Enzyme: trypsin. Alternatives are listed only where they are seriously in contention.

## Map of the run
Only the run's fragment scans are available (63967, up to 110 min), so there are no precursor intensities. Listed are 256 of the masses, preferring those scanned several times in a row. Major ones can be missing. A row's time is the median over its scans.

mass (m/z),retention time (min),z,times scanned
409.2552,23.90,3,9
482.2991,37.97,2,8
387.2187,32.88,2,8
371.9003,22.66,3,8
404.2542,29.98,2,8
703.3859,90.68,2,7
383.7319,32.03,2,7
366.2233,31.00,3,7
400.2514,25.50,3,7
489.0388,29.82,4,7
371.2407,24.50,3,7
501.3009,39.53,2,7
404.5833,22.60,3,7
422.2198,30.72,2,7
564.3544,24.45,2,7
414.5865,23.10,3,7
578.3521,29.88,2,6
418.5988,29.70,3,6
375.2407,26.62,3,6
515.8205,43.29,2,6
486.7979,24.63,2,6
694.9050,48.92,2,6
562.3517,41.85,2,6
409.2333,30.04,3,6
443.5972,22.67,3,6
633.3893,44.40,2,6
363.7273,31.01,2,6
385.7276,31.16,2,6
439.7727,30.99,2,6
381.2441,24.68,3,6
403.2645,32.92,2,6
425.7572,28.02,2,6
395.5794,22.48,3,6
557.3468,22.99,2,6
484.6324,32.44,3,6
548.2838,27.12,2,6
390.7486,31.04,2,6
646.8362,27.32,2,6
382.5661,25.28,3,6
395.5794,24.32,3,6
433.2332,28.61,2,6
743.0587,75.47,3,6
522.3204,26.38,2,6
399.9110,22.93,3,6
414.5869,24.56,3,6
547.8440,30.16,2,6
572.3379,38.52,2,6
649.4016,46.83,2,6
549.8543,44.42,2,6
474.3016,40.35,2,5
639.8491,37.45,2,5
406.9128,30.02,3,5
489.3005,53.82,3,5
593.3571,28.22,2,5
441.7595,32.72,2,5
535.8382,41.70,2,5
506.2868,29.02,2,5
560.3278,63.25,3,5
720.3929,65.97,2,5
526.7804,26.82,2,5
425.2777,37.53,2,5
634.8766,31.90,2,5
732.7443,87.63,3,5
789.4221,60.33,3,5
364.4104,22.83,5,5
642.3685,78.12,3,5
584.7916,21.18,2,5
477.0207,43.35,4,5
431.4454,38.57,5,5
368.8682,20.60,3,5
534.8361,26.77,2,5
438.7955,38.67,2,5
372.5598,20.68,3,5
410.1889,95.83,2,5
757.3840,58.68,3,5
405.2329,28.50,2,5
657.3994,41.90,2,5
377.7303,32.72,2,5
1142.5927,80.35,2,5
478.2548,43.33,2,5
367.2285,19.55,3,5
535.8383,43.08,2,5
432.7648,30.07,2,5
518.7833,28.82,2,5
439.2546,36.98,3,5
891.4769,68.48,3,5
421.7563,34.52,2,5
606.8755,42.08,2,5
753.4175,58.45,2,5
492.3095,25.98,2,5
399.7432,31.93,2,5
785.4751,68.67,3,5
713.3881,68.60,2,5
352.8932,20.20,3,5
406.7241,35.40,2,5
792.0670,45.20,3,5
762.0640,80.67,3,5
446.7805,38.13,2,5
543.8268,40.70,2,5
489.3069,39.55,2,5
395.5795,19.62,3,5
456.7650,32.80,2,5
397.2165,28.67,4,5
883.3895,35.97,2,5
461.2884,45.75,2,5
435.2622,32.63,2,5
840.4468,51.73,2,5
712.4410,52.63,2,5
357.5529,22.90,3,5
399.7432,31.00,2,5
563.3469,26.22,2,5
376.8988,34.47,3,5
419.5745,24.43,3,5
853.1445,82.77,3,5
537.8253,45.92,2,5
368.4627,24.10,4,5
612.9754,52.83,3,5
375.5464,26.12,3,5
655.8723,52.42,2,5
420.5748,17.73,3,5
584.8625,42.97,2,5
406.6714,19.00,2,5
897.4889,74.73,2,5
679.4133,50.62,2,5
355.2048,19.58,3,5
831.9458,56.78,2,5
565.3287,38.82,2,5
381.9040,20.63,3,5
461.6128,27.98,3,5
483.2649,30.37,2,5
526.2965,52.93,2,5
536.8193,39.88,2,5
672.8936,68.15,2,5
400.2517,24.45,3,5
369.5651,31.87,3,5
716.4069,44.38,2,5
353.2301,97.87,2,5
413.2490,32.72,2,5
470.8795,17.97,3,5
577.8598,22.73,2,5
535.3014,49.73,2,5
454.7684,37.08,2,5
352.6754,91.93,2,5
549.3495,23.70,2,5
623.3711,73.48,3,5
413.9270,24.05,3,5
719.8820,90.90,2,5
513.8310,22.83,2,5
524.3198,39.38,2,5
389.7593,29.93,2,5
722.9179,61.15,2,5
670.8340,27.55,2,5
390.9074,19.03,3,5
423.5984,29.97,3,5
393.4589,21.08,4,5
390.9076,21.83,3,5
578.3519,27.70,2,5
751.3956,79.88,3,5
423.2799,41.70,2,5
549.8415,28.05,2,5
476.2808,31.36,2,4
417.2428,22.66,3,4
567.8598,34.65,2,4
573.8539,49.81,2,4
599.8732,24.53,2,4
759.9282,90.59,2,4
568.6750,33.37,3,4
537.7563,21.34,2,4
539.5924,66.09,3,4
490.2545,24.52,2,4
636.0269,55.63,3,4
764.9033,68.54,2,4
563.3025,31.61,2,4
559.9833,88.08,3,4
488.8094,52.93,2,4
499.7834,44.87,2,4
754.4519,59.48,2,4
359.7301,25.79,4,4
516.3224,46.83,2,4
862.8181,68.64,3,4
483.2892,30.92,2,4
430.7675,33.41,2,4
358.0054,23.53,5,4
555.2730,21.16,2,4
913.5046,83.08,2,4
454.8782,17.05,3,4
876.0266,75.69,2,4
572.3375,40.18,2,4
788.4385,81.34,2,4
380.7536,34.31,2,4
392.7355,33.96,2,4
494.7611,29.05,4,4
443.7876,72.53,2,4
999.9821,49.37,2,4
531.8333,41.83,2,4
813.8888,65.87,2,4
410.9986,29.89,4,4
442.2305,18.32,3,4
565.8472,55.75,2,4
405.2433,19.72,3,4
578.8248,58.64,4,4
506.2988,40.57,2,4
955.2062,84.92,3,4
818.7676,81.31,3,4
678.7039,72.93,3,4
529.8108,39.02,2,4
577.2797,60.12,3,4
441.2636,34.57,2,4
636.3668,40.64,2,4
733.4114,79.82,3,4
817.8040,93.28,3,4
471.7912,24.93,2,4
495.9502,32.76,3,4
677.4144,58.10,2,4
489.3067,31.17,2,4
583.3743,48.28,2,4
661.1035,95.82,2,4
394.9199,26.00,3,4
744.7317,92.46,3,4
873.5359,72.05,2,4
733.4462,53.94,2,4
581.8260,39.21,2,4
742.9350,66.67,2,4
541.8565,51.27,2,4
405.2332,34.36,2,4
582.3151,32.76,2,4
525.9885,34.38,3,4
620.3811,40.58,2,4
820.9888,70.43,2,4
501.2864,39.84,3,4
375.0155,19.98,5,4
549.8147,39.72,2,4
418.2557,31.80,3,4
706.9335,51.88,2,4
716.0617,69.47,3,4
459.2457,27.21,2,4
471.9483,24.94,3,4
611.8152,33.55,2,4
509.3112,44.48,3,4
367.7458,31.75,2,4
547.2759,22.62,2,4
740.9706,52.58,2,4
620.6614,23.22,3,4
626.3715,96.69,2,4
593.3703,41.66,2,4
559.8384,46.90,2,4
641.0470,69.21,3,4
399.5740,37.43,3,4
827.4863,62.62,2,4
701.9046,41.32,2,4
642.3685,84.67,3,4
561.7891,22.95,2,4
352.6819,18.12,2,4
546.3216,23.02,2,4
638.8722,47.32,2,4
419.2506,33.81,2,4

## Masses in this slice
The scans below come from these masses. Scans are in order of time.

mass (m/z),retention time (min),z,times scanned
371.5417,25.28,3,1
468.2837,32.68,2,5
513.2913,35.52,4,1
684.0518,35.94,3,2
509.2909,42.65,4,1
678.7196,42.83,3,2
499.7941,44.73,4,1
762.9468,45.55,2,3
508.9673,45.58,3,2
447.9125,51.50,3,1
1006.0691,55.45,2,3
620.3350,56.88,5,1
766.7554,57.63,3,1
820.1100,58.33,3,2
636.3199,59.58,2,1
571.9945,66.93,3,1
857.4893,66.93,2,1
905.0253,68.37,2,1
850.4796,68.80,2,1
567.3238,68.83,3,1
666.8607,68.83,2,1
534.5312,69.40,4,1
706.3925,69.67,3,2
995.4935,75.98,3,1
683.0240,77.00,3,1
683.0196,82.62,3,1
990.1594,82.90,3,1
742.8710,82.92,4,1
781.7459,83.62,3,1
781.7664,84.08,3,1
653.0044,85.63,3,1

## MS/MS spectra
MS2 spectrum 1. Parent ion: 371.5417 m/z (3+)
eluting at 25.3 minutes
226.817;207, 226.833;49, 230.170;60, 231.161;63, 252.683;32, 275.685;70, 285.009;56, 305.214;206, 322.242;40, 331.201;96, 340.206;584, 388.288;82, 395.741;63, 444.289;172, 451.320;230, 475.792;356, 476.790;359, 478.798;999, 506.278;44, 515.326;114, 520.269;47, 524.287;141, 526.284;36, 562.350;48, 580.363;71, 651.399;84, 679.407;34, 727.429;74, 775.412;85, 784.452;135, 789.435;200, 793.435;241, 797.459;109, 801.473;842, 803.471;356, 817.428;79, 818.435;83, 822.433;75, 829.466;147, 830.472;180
Ranking: not identified

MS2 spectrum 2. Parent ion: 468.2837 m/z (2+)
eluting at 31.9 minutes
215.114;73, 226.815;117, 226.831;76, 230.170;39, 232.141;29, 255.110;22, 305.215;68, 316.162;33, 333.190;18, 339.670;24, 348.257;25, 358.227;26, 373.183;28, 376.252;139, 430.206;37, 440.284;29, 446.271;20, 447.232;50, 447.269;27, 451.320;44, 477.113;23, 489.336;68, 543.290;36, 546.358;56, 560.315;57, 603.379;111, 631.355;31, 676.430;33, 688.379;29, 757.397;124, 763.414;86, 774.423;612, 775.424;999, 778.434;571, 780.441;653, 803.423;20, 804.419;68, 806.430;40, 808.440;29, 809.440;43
Ranking:
#1 (+304.21)-ALGGTGR, probability 80%
#2 anything else, probability 20%
Ion assignments: 232.14 = y2+ +GR, 333.19 = y3+ +T, 447.23 = y5+ +GG, 560.32 = y6+ +L, 376.25 = b1+ +(+304.21)-A, 489.34 = b2+ +L, 546.36 = b3+ +G, 603.38 = b4+ +G, 215.11 = y2-NH3+, 316.16 = y3-NH3+, 373.18 = y4-NH3+, 430.21 = y5-NH3+, 543.29 = y6-NH3+, 348.26 = a1+, 305.22 = cleaved tag

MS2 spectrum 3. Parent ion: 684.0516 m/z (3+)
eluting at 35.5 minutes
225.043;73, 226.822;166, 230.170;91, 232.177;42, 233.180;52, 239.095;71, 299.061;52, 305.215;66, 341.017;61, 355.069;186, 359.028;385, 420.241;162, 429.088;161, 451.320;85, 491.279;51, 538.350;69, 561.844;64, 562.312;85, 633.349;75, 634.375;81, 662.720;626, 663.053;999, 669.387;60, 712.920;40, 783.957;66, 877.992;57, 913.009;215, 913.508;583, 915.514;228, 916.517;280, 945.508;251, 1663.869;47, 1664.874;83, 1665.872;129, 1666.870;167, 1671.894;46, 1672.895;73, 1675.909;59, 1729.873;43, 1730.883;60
Ranking:
#1 (+304.21)-DAAAGK(+304.21)NEM(+15.99)SK(+304.21), probability 90%
Ion assignments: 451.32 = y1+ +K(+304.21), 538.35 = y2+ +S, 420.24 = b1+ +(+304.21)-D, 491.28 = b2+ +A, 562.31 = b3+ +A, 633.35 = b4+ +A, 561.84 = b6++ +GK(+304.21), 662.72 = precursor-CH4SO+++, 305.22 = cleaved tag, 663.05 = precursor-CH4SO+++ 13C

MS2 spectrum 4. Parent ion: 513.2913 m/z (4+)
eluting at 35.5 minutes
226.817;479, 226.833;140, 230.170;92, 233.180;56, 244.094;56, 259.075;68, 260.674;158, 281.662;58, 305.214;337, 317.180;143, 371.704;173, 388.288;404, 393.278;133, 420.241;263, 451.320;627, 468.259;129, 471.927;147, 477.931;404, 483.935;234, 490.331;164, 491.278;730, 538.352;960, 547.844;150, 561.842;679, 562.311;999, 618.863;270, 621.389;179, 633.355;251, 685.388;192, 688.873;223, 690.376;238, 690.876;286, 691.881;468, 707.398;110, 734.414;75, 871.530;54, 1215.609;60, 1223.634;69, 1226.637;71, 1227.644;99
The same neutral mass as scan 3, at another charge and at about the same time. Shared peaks include scan 3's b1+, b2+, b3+, b4+, b6++, y1+ and y2+.
Ranking:
#1 (+304.21)-DAAAGK(+304.21)NEM(+15.99)SK(+304.21), probability 99%
Ion assignments: 451.32 = y1+ +K(+304.21), 538.35 = y2+ +S, 685.39 = y3+ +M(+15.99), 420.24 = b1+ +(+304.21)-D, 491.28 = b2+ +A, 562.31 = b3+ +A, 633.36 = b4+ +A, 690.38 = b5+ +G, 561.84 = b6++ +K(+304.21), 618.86 = b7++ +N, 260.67 = y2-H2O++, 621.39 = y3-CH4SO+, 244.09 = int NE, 490.33 = int GK(+304.21), 305.21 = cleaved tag

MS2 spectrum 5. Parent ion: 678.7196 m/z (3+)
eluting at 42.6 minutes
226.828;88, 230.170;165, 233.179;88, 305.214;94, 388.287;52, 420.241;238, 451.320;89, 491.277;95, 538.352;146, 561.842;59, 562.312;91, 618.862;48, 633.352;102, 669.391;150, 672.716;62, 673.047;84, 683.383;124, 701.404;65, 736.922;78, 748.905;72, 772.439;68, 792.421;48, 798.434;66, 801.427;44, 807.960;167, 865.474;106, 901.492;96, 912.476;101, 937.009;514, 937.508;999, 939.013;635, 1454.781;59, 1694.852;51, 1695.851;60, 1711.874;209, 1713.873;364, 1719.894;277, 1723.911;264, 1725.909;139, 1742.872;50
Compared with scan 3, this peptide measures about 16.00 Da lighter. The peaks in common include that scan's b1+, b2+, b3+, b4+, b6++, y1+ and y2+.
Ranking:
#1 (+304.21)-DAAAGK(+304.21)NEMSK(+304.21), probability 99%
Ion assignments: 451.32 = y1+ +K(+304.21), 538.35 = y2+ +S, 669.39 = y3+ +M, 798.43 = y4+ +E, 912.48 = y5+ +N, 701.40 = y7++ +GK(+304.21), 736.92 = y8++ +A, 772.44 = y9++ +A, 807.96 = y10++ +A, 420.24 = b1+ +(+304.21)-D, 491.28 = b2+ +A, 562.31 = b3+ +A, 633.35 = b4+ +A, 561.84 = b6++ +GK(+304.21), 618.86 = b7++ +N, 683.38 = b8++ +E, 748.91 = b9++ +M, 792.42 = b10++ +S, 672.72 = precursor-H2O+++, 673.05 = precursor-NH3+++, 305.21 = cleaved tag

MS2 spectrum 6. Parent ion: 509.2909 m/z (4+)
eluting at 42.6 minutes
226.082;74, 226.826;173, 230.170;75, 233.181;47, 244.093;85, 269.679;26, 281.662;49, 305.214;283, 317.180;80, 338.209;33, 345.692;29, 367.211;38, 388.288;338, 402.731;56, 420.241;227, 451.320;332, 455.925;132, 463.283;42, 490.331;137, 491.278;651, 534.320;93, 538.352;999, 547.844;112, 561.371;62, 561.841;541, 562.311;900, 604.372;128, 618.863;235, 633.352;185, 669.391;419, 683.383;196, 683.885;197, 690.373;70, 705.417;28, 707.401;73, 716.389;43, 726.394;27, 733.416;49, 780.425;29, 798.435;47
The same neutral mass as scan 5, in a different charge state and at about the same time. Shared peaks include scan 5's b4+, b6++, b7++, b8++, y1+, y2+, y3+ and y4+.
Ranking:
#1 (+304.21)-DAAAGK(+304.21)NEMSK(+304.21), probability 99%
Ion assignments: 451.32 = y1+ +K(+304.21), 538.35 = y2+ +S, 269.68 = y2++, 669.39 = y3+ +M, 798.44 = y4+ +E, 420.24 = b1+ +(+304.21)-D, 491.28 = b2+ +A, 562.31 = b3+ +A, 633.35 = b4+ +A, 690.37 = b5+ +G, 561.84 = b6++ +K(+304.21), 618.86 = b7++ +N, 683.38 = b8++ +E, 780.43 = y4-H2O+, 463.28 = a2+, 534.32 = a3+, 226.08 = int NE-H2O, 244.09 = int NE, 490.33 = int GK(+304.21), 561.37 = int AGK(+304.21), 604.37 = int GK(+304.21)N, 733.42 = int GK(+304.21)NE, 305.21 = cleaved tag, 683.89 = b8++ 13C

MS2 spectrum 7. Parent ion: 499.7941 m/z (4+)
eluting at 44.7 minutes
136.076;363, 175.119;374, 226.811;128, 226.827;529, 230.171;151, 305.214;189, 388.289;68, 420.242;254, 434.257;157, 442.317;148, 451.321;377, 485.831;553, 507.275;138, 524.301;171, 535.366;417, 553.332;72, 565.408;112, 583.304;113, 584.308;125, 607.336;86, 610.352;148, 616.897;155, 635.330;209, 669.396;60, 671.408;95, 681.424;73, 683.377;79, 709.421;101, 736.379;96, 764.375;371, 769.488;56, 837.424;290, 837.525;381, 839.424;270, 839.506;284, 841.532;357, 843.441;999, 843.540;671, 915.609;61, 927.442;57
Ranking:
#1 (+304.21)-DSQEYVSK(+304.21)K(+304.21), probability 99%
Ion assignments: 451.32 = y1+ +K(+304.21), 442.32 = y2++ +K(+304.21), 485.83 = y3++ +S, 535.37 = y4++ +V, 616.90 = y5++ +Y, 681.42 = y6++ +E, 420.24 = b1+ +(+304.21)-D, 507.28 = b2+ +S, 635.33 = b3+ +Q, 764.38 = b4+ +E, 927.44 = b5+ +Y, 607.34 = a3+, 736.38 = a4+, 136.08 = imm. Y, 305.21 = cleaved tag

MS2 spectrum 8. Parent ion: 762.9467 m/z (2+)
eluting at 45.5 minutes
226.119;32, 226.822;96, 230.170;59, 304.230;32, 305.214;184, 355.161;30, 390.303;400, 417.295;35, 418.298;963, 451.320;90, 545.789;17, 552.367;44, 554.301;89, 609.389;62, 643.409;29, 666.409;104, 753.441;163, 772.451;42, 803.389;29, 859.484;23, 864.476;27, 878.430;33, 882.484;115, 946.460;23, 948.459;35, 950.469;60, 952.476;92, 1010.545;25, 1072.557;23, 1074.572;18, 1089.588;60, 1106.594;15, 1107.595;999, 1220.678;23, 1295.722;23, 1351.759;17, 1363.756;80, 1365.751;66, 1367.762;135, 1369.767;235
Ranking:
#1 (+304.21)-IPQESGGTK(+304.21), probability 99%
Ion assignments: 451.32 = y1+ +K(+304.21), 552.37 = y2+ +T, 609.39 = y3+ +G, 666.41 = y4+ +G, 753.44 = y5+ +S, 882.48 = y6+ +E, 1010.55 = y7+ +Q, 1107.60 = y8+ +P, 554.30 = y8++, 418.30 = b1+ +(+304.21)-I, 643.41 = b3+ +PQ, 772.45 = b4+ +E, 859.48 = b5+ +S, 1074.57 = b8+ +GGT, 864.48 = y6-H2O+, 1089.59 = y8-H2O+, 545.79 = y8-NH3++, 390.30 = a1+, 226.12 = int PQ, 355.16 = int PQE, 305.21 = cleaved tag

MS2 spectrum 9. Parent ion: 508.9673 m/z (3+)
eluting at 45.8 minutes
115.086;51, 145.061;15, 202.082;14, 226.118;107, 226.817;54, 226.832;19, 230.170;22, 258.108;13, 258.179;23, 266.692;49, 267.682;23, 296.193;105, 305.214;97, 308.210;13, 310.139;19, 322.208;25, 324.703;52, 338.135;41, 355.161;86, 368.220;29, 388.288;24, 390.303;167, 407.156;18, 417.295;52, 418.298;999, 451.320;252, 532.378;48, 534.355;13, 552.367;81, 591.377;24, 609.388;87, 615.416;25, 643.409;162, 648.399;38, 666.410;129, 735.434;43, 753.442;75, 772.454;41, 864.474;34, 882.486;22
The same neutral mass as scan 8, at another charge and at about the same time. The peaks in common include scan 8's b3+, b4+, y1+, y2+, y3+, y4+, y5+ and y6+.
Ranking:
#1 (+304.21)-IPQESGGTK(+304.21), probability 99%
Ion assignments: 451.32 = y1+ +K(+304.21), 552.37 = y2+ +T, 609.39 = y3+ +G, 666.41 = y4+ +G, 753.44 = y5+ +S, 882.49 = y6+ +E, 418.30 = b1+ +(+304.21)-I, 643.41 = b3+ +PQ, 772.45 = b4+ +E, 534.36 = y2-H2O+, 267.68 = y2-H2O++, 591.38 = y3-H2O+, 296.19 = y3-H2O++, 648.40 = y4-H2O+, 324.70 = y4-H2O++, 735.43 = y5-H2O+, 368.22 = y5-H2O++, 864.47 = y6-H2O+, 390.30 = a1+, 615.42 = a3+, 145.06 = int SG, 202.08 = int SGG, 226.12 = int PQ, 258.11 = int QE, 355.16 = int PQE, 305.21 = cleaved tag

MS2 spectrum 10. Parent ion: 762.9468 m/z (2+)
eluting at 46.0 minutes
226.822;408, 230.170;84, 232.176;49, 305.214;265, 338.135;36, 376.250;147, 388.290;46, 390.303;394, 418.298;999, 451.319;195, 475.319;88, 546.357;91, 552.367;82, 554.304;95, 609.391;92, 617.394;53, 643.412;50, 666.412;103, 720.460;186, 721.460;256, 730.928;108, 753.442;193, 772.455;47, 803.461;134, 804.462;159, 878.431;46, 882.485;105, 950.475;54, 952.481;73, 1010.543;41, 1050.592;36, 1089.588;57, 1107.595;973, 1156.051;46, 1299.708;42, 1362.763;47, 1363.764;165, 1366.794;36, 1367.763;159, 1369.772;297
The same precursor as scan 8 and at about the same time. The peaks in common include scan 8's y2+, y3+, y4+, y5+, y6+, y7+, y8+ and y8++.
Ranking:
#1 (+304.21)-IPQESGGTK(+304.21), probability 99%
Ion assignments: 451.32 = y1+ +K(+304.21), 552.37 = y2+ +T, 609.39 = y3+ +G, 666.41 = y4+ +G, 753.44 = y5+ +S, 882.49 = y6+ +E, 1010.54 = y7+ +Q, 1107.60 = y8+ +P, 554.30 = y8++, 418.30 = b1+ +(+304.21)-I, 643.41 = b3+ +PQ, 772.46 = b4+ +E, 1089.59 = y8-H2O+, 390.30 = a1+, 305.21 = cleaved tag
Likely co-fragmented peptide: (+304.21)-AVAAADPATK(+304.21) (2+), giving 475.32 = b2+, 546.36 = b3+, 617.39 = b4+, 720.46 = y4+, 803.46 = b6+

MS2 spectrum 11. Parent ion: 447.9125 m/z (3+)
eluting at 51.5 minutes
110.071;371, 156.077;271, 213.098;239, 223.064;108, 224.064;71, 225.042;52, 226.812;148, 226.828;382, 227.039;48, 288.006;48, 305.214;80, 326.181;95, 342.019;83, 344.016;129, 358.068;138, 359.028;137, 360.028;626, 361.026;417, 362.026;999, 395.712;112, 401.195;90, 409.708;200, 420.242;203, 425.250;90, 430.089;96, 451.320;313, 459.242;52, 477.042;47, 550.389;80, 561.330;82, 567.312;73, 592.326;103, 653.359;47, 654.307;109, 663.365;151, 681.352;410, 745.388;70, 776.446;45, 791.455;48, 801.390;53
Ranking:
#1 (+304.21)-DFNHVVIGH, probability 99%
Ion assignments: 156.08 = y1+ +H, 213.10 = y2+ +G, 326.18 = y3+ +I, 425.25 = y4+ +V, 420.24 = b1+ +(+304.21)-D, 567.31 = b2+ +F, 681.35 = b3+ +N, 409.71 = b4++ +H, 459.24 = b5++ +V, 801.39 = b4-NH3+, 401.20 = b4-NH3++, 653.36 = a3+, 110.07 = imm. H, 305.21 = cleaved tag

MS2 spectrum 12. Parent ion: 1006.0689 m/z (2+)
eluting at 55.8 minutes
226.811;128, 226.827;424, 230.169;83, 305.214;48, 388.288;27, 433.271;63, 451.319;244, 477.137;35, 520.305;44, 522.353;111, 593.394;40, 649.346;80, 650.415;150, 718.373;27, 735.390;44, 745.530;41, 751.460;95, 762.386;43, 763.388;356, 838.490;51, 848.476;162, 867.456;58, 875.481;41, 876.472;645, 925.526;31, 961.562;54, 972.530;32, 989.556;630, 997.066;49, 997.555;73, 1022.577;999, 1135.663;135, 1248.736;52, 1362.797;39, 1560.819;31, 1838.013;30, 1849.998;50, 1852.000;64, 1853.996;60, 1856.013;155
Ranking:
#1 (+304.21)-GASQ(+0.98)NIIPSSTGAAK(+304.21), probability 98%
Ion assignments: 451.32 = y1+ +K(+304.21), 522.35 = y2+ +A, 593.39 = y3+ +A, 650.42 = y4+ +G, 751.46 = y5+ +T, 838.49 = y6+ +S, 925.53 = y7+ +S, 1022.58 = y8+ +P, 1135.66 = y9+ +I, 1248.74 = y10+ +I, 1362.80 = y11+ +N, 433.27 = b2+ +(+304.21)-GA, 520.31 = b3+ +S, 649.35 = b4+ +Q(+0.98), 763.39 = b5+ +N, 876.47 = b6+ +I, 989.56 = b7+ +I, 1560.82 = b14+, 972.53 = b7-NH3+, 735.39 = a5+, 848.48 = a6+, 961.56 = a7+, 997.07 = precursor-H2O++, 997.56 = precursor-NH3++, 305.21 = cleaved tag

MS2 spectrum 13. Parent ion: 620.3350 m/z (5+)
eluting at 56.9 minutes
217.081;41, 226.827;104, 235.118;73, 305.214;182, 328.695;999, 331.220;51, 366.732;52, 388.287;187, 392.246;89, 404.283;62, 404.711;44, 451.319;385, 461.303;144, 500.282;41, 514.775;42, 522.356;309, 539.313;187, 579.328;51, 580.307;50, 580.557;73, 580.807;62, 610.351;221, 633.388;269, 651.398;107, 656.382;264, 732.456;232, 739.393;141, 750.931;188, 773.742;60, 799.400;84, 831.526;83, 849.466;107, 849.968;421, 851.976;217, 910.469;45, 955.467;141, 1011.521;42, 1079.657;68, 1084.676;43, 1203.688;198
Ranking:
#1 (+304.21)-SFAESEIK(+304.21)PHVTHMDEEAK(+304.21), probability 99%
Ion assignments: 451.32 = y1+ +K(+304.21), 522.36 = y2+ +A, 651.40 = y3+ +E, 799.40 = y11++, 392.25 = b1+ +(+304.21)-S, 539.31 = b2+ +F, 610.35 = b3+ +A, 739.39 = b4+ +E, 955.47 = b6+ +SE, 750.93 = b8++ +IK(+304.21), 633.39 = y3-H2O+, 305.21 = cleaved tag

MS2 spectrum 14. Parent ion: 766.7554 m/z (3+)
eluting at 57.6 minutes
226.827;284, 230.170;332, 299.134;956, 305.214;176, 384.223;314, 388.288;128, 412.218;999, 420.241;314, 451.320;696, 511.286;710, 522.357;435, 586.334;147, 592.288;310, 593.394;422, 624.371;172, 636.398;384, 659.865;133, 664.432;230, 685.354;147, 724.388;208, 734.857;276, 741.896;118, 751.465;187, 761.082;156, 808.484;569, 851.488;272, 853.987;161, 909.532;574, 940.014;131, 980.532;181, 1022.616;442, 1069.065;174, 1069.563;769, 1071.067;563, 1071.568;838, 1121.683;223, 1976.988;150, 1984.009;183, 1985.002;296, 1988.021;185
Ranking:
#1 (+304.21)-DGDK(+304.21)FFESQGQK(+304.21), probability 99%
Ion assignments: 451.32 = y1+ +K(+304.21), 636.40 = y3+ +GQ, 851.49 = y5+ +SQ, 980.53 = y6+ +E, 853.99 = y9++ +K(+304.21)FF, 940.01 = y11++ +GD, 420.24 = b1+ +(+304.21)-D, 592.29 = b3+ +GD, 586.33 = b5++ +K(+304.21)F, 659.87 = b6++ +F, 724.39 = b7++ +E, 761.08 = precursor-NH3+++, 305.21 = cleaved tag

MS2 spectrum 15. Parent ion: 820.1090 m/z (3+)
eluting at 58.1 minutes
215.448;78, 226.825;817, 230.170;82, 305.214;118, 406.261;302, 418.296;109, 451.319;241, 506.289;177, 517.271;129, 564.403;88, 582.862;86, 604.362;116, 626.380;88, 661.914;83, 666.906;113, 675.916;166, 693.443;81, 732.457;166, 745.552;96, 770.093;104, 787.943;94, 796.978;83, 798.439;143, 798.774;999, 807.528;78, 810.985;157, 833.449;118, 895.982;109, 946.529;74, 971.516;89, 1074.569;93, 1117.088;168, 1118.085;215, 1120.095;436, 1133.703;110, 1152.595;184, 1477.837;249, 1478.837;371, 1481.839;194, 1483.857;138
Ranking:
#1 (+304.21)-LADK(+304.21)QSVLEM(+15.99)SDVNER, probability 99%
Ion assignments: 517.27 = y4+, 418.30 = b1+ +(+304.21)-L, 604.36 = b3+ +AD, 582.86 = b5++ +K(+304.21)Q, 626.38 = b6++ +S, 675.92 = b7++ +V, 732.46 = b8++ +L, 796.98 = b9++ +E, 971.52 = b12++ +M(+15.99)SD, 666.91 = b7-H2O++, 798.77 = precursor-CH4SO+++, 305.21 = cleaved tag

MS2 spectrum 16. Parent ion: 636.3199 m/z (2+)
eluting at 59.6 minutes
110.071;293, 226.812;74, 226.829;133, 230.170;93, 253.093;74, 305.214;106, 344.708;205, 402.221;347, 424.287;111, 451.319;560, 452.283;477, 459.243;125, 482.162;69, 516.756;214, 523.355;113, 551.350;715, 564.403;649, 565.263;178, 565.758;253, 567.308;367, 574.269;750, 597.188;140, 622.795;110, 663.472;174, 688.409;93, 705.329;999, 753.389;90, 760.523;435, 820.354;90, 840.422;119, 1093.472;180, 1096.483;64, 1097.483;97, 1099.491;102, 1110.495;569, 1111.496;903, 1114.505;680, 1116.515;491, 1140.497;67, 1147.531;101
Ranking:
#1 (+304.21)-FDWSQER, probability 95%
Ion assignments: 705.33 = y5+, 820.35 = y6+ +D, 452.28 = b1+ +(+304.21)-F, 567.31 = b2+ +D, 753.39 = b3+ +W, 840.42 = b4+ +S, 424.29 = a1+, 305.21 = cleaved tag
Likely co-fragmented peptide: (+304.21)-FVHDNDDPVLK(+304.21) (3+), giving 451.32 = y1+, 551.35 = b2+, 564.40 = y2+, 663.47 = y3+, 688.41 = b3+, 760.52 = y4+, 1147.53 = b7+

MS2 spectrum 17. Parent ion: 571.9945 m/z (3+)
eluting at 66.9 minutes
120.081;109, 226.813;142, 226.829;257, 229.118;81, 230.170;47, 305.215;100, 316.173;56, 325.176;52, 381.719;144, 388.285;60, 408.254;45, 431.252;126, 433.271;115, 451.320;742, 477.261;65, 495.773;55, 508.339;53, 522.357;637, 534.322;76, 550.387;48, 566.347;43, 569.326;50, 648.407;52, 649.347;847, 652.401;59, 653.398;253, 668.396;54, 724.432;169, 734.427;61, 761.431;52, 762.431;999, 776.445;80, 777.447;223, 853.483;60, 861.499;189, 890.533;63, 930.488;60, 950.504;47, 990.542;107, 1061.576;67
Ranking:
#1 (+304.21)-QTDLVEAMAK(+304.21), probability 99%
Ion assignments: 451.32 = y1+ +K(+304.21), 522.36 = y2+ +A, 653.40 = y3+ +M, 724.43 = y4+ +A, 853.48 = y5+ +E, 433.27 = b1+ +(+304.21)-Q, 534.32 = b2+ +T, 649.35 = b3+ +D, 762.43 = b4+ +L, 861.50 = b5+ +V, 990.54 = b6+ +E, 1061.58 = b7+ +A, 229.12 = int DL, 305.22 = cleaved tag

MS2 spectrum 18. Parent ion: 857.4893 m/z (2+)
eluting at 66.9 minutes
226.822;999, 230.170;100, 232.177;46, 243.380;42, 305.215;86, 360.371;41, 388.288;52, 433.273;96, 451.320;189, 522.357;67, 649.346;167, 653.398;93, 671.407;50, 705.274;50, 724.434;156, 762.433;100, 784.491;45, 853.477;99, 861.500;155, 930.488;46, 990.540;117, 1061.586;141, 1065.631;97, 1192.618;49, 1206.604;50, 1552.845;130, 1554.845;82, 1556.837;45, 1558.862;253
The same neutral mass as scan 17, at another charge and at about the same time. Shared peaks include scan 17's b5+, b6+, b7+, y1+, y2+, y3+, y4+ and y5+.
Ranking:
#1 (+304.21)-QTDLVEAMAK(+304.21), probability 99%
Ion assignments: 451.32 = y1+ +K(+304.21), 522.36 = y2+ +A, 653.40 = y3+ +M, 724.43 = y4+ +A, 853.48 = y5+ +E, 1065.63 = y7+ +LV, 433.27 = b1+ +(+304.21)-Q, 649.35 = b3+ +TD, 762.43 = b4+ +L, 861.50 = b5+ +V, 990.54 = b6+ +E, 1061.59 = b7+ +A, 1192.62 = b8+ +M, 305.22 = cleaved tag

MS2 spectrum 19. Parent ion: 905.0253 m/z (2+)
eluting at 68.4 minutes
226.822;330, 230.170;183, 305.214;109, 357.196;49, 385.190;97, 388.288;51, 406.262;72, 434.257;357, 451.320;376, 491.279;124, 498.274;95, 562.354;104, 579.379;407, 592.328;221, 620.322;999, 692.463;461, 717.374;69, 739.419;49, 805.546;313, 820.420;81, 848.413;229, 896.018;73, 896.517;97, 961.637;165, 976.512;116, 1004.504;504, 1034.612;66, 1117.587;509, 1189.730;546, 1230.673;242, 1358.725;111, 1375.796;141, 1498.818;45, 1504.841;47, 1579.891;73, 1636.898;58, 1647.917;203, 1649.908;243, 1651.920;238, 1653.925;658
Ranking:
#1 (+304.21)-EGEPMGVIIQK(+304.21), probability 99%
Ion assignments: 451.32 = y1+ +K(+304.21), 579.38 = y2+ +Q, 692.46 = y3+ +I, 805.55 = y4+ +I, 961.64 = y6+ +GV, 1189.73 = y8+ +PM, 1375.80 = y10+ +GE, 434.26 = b1+ +(+304.21)-E, 491.28 = b2+ +G, 620.32 = b3+ +E, 717.37 = b4+ +P, 848.41 = b5+ +M, 1004.50 = b7+ +GV, 1117.59 = b8+ +I, 1230.67 = b9+ +I, 1358.73 = b10+ +Q, 562.35 = y2-NH3+, 406.26 = a1+, 592.33 = a3+, 820.42 = a5+, 976.51 = a7+, 896.02 = precursor-H2O++, 896.52 = precursor-NH3++, 385.19 = int PMGV, 498.27 = int PMGVI, 305.21 = cleaved tag

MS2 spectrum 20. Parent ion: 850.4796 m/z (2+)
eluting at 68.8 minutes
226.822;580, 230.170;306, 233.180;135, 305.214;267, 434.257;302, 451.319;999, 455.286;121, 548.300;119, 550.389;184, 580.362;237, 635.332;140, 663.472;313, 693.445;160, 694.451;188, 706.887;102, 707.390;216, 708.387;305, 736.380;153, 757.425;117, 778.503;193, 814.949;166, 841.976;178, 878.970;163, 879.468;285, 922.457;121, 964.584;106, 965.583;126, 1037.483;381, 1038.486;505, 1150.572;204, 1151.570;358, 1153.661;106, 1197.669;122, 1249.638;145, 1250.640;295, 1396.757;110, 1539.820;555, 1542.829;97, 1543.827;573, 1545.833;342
Ranking:
#1 (+304.21)-ENSTWDLVK(+304.21), probability 99%
Ion assignments: 451.32 = y1+ +K(+304.21), 550.39 = y2+ +V, 663.47 = y3+ +L, 778.50 = y4+ +D, 964.58 = y5+ +W, 434.26 = b1+ +(+304.21)-E, 548.30 = b2+ +N, 635.33 = b3+ +S, 736.38 = b4+ +T, 922.46 = b5+ +W, 1037.48 = b6+ +D, 1150.57 = b7+ +L, 1249.64 = b8+ +V, 708.39 = a4+, 305.21 = cleaved tag, 965.58 = y5+ 13C

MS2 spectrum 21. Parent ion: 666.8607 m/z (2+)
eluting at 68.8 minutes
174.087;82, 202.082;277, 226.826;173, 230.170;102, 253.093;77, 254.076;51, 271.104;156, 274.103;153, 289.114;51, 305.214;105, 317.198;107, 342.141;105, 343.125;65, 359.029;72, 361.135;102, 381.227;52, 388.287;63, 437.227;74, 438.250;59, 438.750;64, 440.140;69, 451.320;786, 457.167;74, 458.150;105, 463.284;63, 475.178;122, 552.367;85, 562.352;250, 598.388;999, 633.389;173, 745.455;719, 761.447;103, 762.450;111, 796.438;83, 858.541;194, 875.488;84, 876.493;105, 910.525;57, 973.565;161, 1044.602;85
Ranking:
#1 NSSADLFFK(+304.21), probability 99%
Ion assignments: 451.32 = y1+ +K(+304.21), 598.39 = y2+ +F, 745.46 = y3+ +F, 858.54 = y4+ +L, 973.57 = y5+ +D, 1044.60 = y6+ +A, 202.08 = b2+ +NS, 289.11 = b3+ +S, 475.18 = b5+ +AD, 271.10 = b3-H2O+, 342.14 = b4-H2O+, 343.13 = b4-NH3+, 457.17 = b5-H2O+, 458.15 = b5-NH3+, 174.09 = a2+, 274.10 = int SAD, 361.14 = int SSAD, 305.21 = cleaved tag

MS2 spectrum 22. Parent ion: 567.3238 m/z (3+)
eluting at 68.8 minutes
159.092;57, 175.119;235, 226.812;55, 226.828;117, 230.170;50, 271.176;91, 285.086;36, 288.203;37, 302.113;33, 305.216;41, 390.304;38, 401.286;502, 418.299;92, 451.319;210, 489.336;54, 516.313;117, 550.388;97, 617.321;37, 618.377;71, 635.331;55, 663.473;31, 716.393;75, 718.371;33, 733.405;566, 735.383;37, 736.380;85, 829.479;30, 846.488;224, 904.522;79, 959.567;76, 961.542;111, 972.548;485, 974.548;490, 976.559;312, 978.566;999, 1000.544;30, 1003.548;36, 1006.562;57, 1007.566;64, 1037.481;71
The same neutral mass as scan 20, at another charge and at about the same time. Shared peaks include that scan's b3+, b4+, b6+, y1+, y2+ and y3+.
Ranking:
#1 (+304.21)-ENSTWDLVK(+304.21), probability 90%
Ion assignments: 451.32 = y1+ +K(+304.21), 550.39 = y2+ +V, 663.47 = y3+ +L, 635.33 = b3+ +(+304.21)-ENS, 736.38 = b4+ +T, 1037.48 = b6+ +WD, 617.32 = b3-H2O+, 718.37 = b4-H2O+, 159.09 = imm. W, 305.22 = cleaved tag
Likely co-fragmented peptide: (+304.21)-LAEDILR (2+), giving 175.12 = y1+, 288.20 = y2+, 401.29 = y3+, 489.34 = b2+, 516.31 = y4+, 618.38 = b3+, 716.39 = y6+, 733.41 = b4+, 846.49 = b5+, 959.57 = b6+

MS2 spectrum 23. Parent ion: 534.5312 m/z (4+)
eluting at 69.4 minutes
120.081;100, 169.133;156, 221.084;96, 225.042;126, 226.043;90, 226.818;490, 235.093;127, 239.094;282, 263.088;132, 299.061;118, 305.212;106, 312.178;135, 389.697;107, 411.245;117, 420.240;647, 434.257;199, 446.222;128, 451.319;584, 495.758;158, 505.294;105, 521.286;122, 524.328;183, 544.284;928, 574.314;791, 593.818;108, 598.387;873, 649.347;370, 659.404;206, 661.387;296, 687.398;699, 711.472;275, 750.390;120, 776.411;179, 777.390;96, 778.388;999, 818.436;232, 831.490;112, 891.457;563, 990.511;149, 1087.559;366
Ranking:
#1 (+304.21)-DPGLMMVPVDDHLVHR, probability 99%
Ion assignments: 312.18 = y2+ +HR, 411.25 = y3+ +V, 524.33 = y4+ +L, 661.39 = y5+ +H, 776.41 = y6+ +D, 446.22 = y7++ +D, 990.51 = y8+ +V, 495.76 = y8++, 1087.56 = y9+ +P, 544.28 = y9++, 593.82 = y10++ +V, 420.24 = b1+ +(+304.21)-D, 574.31 = b3+ +PG, 687.40 = b4+ +L, 818.44 = b5+ +M, 659.40 = a4+, 235.09 = int MM-CO, 263.09 = int MM, 305.21 = cleaved tag

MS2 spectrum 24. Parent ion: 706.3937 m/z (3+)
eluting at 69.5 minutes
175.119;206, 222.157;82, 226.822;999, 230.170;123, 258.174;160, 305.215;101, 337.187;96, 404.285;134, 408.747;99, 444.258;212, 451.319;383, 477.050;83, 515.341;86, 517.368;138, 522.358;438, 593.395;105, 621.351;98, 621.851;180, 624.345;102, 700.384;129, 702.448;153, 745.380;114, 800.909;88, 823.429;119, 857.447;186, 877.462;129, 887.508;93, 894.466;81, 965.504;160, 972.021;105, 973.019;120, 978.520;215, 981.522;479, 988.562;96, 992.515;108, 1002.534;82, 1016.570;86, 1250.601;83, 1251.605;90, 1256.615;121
Ranking:
#1 (+304.21)-VIGQNEAVDAVSN(+0.98)AIRR, probability 98%
Ion assignments: 175.12 = y1+ +R, 515.34 = y4+ +AIR, 258.17 = y4++, 887.51 = y8+, 444.26 = y8++, 1002.53 = y9+ +D, 800.91 = y15++, 857.45 = y16++ +I, 404.29 = b1+ +(+304.21)-V, 517.37 = b2+ +I, 702.45 = b4+ +GQ, 1016.57 = b7+ +NEA, 700.38 = precursor-H2O+++, 305.22 = cleaved tag

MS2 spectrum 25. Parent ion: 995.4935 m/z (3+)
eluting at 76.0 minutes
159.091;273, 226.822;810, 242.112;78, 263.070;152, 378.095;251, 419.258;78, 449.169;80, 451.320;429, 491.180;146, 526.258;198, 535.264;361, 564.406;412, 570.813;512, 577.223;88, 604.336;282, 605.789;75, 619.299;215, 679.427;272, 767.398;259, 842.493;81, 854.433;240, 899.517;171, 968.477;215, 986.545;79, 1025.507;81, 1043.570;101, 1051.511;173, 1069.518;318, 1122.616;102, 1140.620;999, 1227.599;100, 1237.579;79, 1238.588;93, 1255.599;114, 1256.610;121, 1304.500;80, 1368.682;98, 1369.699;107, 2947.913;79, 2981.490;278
Ranking:
#1 (+304.21)-NANYSNTWIDM(+15.99)DVPGSGYDLK(+304.21), probability 99%
Ion assignments: 451.32 = y1+ +K(+304.21), 564.41 = y2+ +L, 679.43 = y3+ +D, 842.49 = y4+ +Y, 899.52 = y5+ +G, 986.55 = y6+ +S, 1043.57 = y7+ +G, 1140.62 = y8+ +P, 570.81 = y8++, 419.26 = b1+ +(+304.21)-N, 604.34 = b3+ +AN, 767.40 = b4+ +Y, 854.43 = b5+ +S, 968.48 = b6+ +N, 1069.52 = b7+ +T, 1255.60 = b8+ +W, 1368.68 = b9+ +I, 1122.62 = y8-H2O+, 1051.51 = b7-H2O+, 1237.58 = b8-H2O+, 1238.59 = b8-NH3+, 1227.60 = a8+, 242.11 = int PGS, 263.07 = int DM(+15.99), 378.10 = int DM(+15.99)D, 491.18 = int IDM(+15.99)D, 577.22 = int PGSGYD, 159.09 = imm. W, 1256.61 = b8+ 13C

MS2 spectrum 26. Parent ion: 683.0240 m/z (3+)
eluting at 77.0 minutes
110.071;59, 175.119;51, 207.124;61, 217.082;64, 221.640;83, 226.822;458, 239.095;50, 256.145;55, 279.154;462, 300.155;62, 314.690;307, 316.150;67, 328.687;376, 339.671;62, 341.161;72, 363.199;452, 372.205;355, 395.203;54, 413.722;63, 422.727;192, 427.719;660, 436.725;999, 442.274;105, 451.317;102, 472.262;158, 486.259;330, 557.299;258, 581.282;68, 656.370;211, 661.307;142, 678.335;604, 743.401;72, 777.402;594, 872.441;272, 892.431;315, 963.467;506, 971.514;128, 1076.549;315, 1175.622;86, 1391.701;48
Ranking:
#1 (+304.21)-HDVSEVIADVPWGYR, probability 99%
Ion assignments: 175.12 = y1+ +R, 395.20 = y3+ +GY, 581.28 = y4+ +W, 678.34 = y5+ +P, 339.67 = y5++, 777.40 = y6+ +V, 892.43 = y7+ +D, 963.47 = y8+ +A, 1076.55 = y9+ +I, 1175.62 = y10+ +V, 1391.70 = y12+ +SE, 442.27 = b1+ +(+304.21)-H, 221.64 = b1++, 557.30 = b2+ +D, 279.15 = b2++, 656.37 = b3+ +V, 328.69 = b3++, 743.40 = b4+ +S, 372.21 = b4++, 872.44 = b5+ +E, 436.73 = b5++, 971.51 = b6+ +V, 486.26 = b6++, 661.31 = y5-NH3+, 363.20 = b4-H2O++, 427.72 = b5-H2O++, 217.08 = int SE, 300.16 = int IAD, 316.15 = int VSE, 341.16 = int PWG, 110.07 = imm. H

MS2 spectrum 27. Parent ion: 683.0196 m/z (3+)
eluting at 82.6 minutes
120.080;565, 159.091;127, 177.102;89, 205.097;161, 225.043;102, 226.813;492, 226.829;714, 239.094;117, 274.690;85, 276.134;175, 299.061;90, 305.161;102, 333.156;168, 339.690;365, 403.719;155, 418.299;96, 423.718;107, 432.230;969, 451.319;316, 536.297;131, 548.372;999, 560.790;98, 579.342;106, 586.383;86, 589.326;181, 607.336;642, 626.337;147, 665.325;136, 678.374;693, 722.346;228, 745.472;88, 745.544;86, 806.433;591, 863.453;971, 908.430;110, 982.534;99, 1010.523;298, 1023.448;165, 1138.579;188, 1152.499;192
Ranking:
#1 (+304.21)-MNN(+0.98)GWDEFSIPK(+304.21), probability 85%
#2 (+304.21)-MN(+0.98)NGWDEFSIPK(+304.21), probability 10%
The peaks do not settle the modification site.
Ion assignments under the best match: 451.32 = y1+ +K(+304.21), 548.37 = y2+ +P, 274.69 = y2++, 665.33 = b3+ +(+304.21)-MNN(+0.98), 722.35 = b4+ +G, 908.43 = b5+ +W, 1023.45 = b6+ +D, 1152.50 = b7+ +E, 120.08 = imm. F, 159.09 = imm. W

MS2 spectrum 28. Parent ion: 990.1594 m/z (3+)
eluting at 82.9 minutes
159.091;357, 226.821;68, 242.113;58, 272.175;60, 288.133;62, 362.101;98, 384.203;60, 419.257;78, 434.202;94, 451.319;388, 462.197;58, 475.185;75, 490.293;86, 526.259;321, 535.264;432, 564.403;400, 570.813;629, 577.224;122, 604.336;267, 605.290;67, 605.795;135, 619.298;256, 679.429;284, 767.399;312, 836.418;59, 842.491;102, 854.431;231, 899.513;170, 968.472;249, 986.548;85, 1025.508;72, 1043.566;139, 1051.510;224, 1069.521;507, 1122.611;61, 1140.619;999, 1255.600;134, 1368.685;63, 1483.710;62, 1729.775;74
Against scan 25, this peptide measures about 16.00 Da lighter. Recurring here: scan 25's y2+, y3+, y4+, y5+, y6+, y7+, y8+ and y8++.
Ranking:
#1 (+304.21)-NANYSNTWIDMDVPGSGYDLK(+304.21), probability 99%
Ion assignments: 451.32 = y1+ +K(+304.21), 564.40 = y2+ +L, 679.43 = y3+ +D, 842.49 = y4+ +Y, 899.51 = y5+ +G, 986.55 = y6+ +S, 1043.57 = y7+ +G, 1140.62 = y8+ +P, 570.81 = y8++, 419.26 = b1+ +(+304.21)-N, 490.29 = b2+ +A, 604.34 = b3+ +N, 767.40 = b4+ +Y, 854.43 = b5+ +S, 968.47 = b6+ +N, 1069.52 = b7+ +T, 1255.60 = b8+ +W, 1368.69 = b9+ +I, 1483.71 = b10+ +D, 1729.78 = b12+ +MD, 1122.61 = y8-H2O+, 836.42 = b5-H2O+, 1051.51 = b7-H2O+, 242.11 = int PGS, 288.13 = int TW, 362.10 = int DMD, 462.20 = int PGSGY, 475.19 = int IDMD, 577.22 = int PGSGYD, 159.09 = imm. W

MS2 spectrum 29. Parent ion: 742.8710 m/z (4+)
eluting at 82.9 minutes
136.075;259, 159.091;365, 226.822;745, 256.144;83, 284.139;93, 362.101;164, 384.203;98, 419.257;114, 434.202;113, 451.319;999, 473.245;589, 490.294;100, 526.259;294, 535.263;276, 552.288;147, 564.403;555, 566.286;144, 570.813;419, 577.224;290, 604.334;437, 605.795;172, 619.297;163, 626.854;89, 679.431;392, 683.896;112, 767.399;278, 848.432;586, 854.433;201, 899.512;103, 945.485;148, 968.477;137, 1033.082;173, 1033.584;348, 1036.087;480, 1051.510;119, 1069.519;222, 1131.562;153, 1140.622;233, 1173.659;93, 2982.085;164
Same neutral mass as scan 28, in a different charge state and at about the same time. Shared peaks include that scan's b6+, b7+, y1+, y2+, y3+, y5+, y8+ and y8++.
Ranking:
#1 (+304.21)-NANYSNTWIDMDVPGSGYDLK(+304.21), probability 99%
Ion assignments: 451.32 = y1+ +K(+304.21), 564.40 = y2+ +L, 679.43 = y3+ +D, 899.51 = y5+ +GY, 1140.62 = y8+ +PGS, 570.81 = y8++, 419.26 = b1+ +(+304.21)-N, 490.29 = b2+ +A, 604.33 = b3+ +N, 767.40 = b4+ +Y, 854.43 = b5+ +S, 968.48 = b6+ +N, 1069.52 = b7+ +T, 848.43 = y13-H2O++, 1051.51 = b7-H2O+, 362.10 = int DMD, 577.22 = int PGSGYD, 136.08 = imm. Y, 159.09 = imm. W

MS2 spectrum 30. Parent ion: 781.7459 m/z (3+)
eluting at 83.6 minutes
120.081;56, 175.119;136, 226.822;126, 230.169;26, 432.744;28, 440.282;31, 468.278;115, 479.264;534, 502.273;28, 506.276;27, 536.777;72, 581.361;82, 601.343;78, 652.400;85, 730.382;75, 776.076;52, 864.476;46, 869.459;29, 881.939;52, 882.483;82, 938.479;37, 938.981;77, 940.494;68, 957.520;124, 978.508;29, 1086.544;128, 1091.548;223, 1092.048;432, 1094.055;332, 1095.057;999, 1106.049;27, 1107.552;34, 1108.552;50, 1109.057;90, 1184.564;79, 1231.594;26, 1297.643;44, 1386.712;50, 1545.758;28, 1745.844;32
Ranking:
#1 (+304.21)-YIAETFLEDAREVNNVR, probability 99%
Ion assignments: 175.12 = y1+ +R, 502.27 = y4+ +NNV, 601.34 = y5+ +V, 730.38 = y6+ +E, 957.52 = y8+ +AR, 479.26 = y8++, 536.78 = y9++ +D, 881.94 = y15++, 938.48 = y16++ +I, 468.28 = b1+ +(+304.21)-Y, 581.36 = b2+ +I, 652.40 = b3+ +A, 882.48 = b5+ +ET, 1386.71 = b9+, 978.51 = b14++, 869.46 = y7-NH3+, 940.49 = y8-NH3+, 1184.56 = y10-NH3+, 1297.64 = y11-NH3+, 1545.76 = y13-NH3+, 1745.84 = y15-NH3+, 864.48 = b5-H2O+, 440.28 = a1+, 776.08 = precursor-NH3+++, 120.08 = imm. F, 938.98 = y16++ 13C

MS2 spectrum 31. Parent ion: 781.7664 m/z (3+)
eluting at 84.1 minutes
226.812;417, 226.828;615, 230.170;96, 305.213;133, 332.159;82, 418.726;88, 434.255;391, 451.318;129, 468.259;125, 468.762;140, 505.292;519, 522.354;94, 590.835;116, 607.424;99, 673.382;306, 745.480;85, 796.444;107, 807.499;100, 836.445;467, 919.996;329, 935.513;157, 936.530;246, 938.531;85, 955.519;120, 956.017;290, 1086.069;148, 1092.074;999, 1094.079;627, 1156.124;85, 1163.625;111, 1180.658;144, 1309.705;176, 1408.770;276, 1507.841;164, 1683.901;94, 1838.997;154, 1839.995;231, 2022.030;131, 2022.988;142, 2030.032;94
Ranking:
#1 (+304.21)-EAPAYVVEMIEAEK(+304.21)R, probability 99%
Ion assignments: 607.42 = y2+ +K(+304.21)R, 807.50 = y4+ +AE, 936.53 = y5+ +E, 1180.66 = y7+ +MI, 590.84 = y7++, 1309.71 = y8+ +E, 1408.77 = y9+ +V, 1507.84 = y10+ +V, 1839.00 = y13+ +PAY, 920.00 = y13++, 955.52 = y14++ +A, 434.26 = b1+ +(+304.21)-E, 505.29 = b2+ +A, 673.38 = b4+ +PA, 836.45 = b5+ +Y, 935.51 = b6+ +V, 1163.63 = b8+ +VE, 332.16 = int PAY, 305.21 = cleaved tag, 1840.00 = y13+ 13C

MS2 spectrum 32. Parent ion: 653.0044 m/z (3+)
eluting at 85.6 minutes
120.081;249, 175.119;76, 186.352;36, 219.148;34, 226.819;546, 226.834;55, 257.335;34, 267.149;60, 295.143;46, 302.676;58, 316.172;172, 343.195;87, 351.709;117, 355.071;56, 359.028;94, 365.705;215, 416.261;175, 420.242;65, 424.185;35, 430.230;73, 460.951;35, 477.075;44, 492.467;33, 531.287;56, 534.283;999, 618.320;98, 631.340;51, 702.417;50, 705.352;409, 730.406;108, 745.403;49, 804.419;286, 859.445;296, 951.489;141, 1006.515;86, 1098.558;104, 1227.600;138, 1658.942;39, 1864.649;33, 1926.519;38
Ranking:
#1 (+304.21)-DNPVEFFVSSDLQR, probability 99%
Ion assignments: 175.12 = y1+ +R, 416.26 = y3+ +LQ, 531.29 = y4+ +D, 618.32 = y5+ +S, 705.35 = y6+ +S, 804.42 = y7+ +V, 951.49 = y8+ +F, 1098.56 = y9+ +F, 1227.60 = y10+ +E, 420.24 = b1+ +(+304.21)-D, 534.28 = b2+ +N, 631.34 = b3+ +P, 730.41 = b4+ +V, 859.45 = b5+ +E, 1006.52 = b6+ +F, 267.15 = int FF-CO, 295.14 = int FF, 424.19 = int EFF, 120.08 = imm. F

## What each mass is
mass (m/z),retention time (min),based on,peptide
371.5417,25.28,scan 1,unknown
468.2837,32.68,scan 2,(+304.21)-ALGGTGR (uncertain)
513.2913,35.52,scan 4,(+304.21)-DAAAGK(+304.21)NEM(+15.99)SK(+304.21)
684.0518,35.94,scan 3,(+304.21)-DAAAGK(+304.21)NEM(+15.99)SK(+304.21)
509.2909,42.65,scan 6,(+304.21)-DAAAGK(+304.21)NEMSK(+304.21)
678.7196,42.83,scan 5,(+304.21)-DAAAGK(+304.21)NEMSK(+304.21)
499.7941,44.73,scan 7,(+304.21)-DSQEYVSK(+304.21)K(+304.21)
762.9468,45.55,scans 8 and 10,(+304.21)-IPQESGGTK(+304.21)
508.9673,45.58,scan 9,(+304.21)-IPQESGGTK(+304.21)
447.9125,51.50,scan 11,(+304.21)-DFNHVVIGH
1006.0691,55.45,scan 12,(+304.21)-GASQ(+0.98)NIIPSSTGAAK(+304.21)
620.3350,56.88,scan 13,(+304.21)-SFAESEIK(+304.21)PHVTHMDEEAK(+304.21)
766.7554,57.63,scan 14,(+304.21)-DGDK(+304.21)FFESQGQK(+304.21)
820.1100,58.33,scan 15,(+304.21)-LADK(+304.21)QSVLEM(+15.99)SDVNER
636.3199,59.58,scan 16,(+304.21)-FDWSQER
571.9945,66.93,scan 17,(+304.21)-QTDLVEAMAK(+304.21)
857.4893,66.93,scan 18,(+304.21)-QTDLVEAMAK(+304.21)
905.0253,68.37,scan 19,(+304.21)-EGEPMGVIIQK(+304.21)
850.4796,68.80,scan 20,(+304.21)-ENSTWDLVK(+304.21)
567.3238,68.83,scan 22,(+304.21)-ENSTWDLVK(+304.21)
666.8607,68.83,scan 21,NSSADLFFK(+304.21)
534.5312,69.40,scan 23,(+304.21)-DPGLMMVPVDDHLVHR
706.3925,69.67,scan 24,(+304.21)-VIGQNEAVDAVSN(+0.98)AIRR
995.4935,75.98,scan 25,(+304.21)-NANYSNTWIDM(+15.99)DVPGSGYDLK(+304.21)
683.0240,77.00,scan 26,(+304.21)-HDVSEVIADVPWGYR
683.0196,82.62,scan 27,(+304.21)-MNN(+0.98)GWDEFSIPK(+304.21) (site uncertain)
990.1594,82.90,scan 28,(+304.21)-NANYSNTWIDMDVPGSGYDLK(+304.21)
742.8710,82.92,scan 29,(+304.21)-NANYSNTWIDMDVPGSGYDLK(+304.21)
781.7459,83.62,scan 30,(+304.21)-YIAETFLEDAREVNNVR
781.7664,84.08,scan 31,(+304.21)-EAPAYVVEMIEAEK(+304.21)R
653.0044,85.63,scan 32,(+304.21)-DNPVEFFVSSDLQR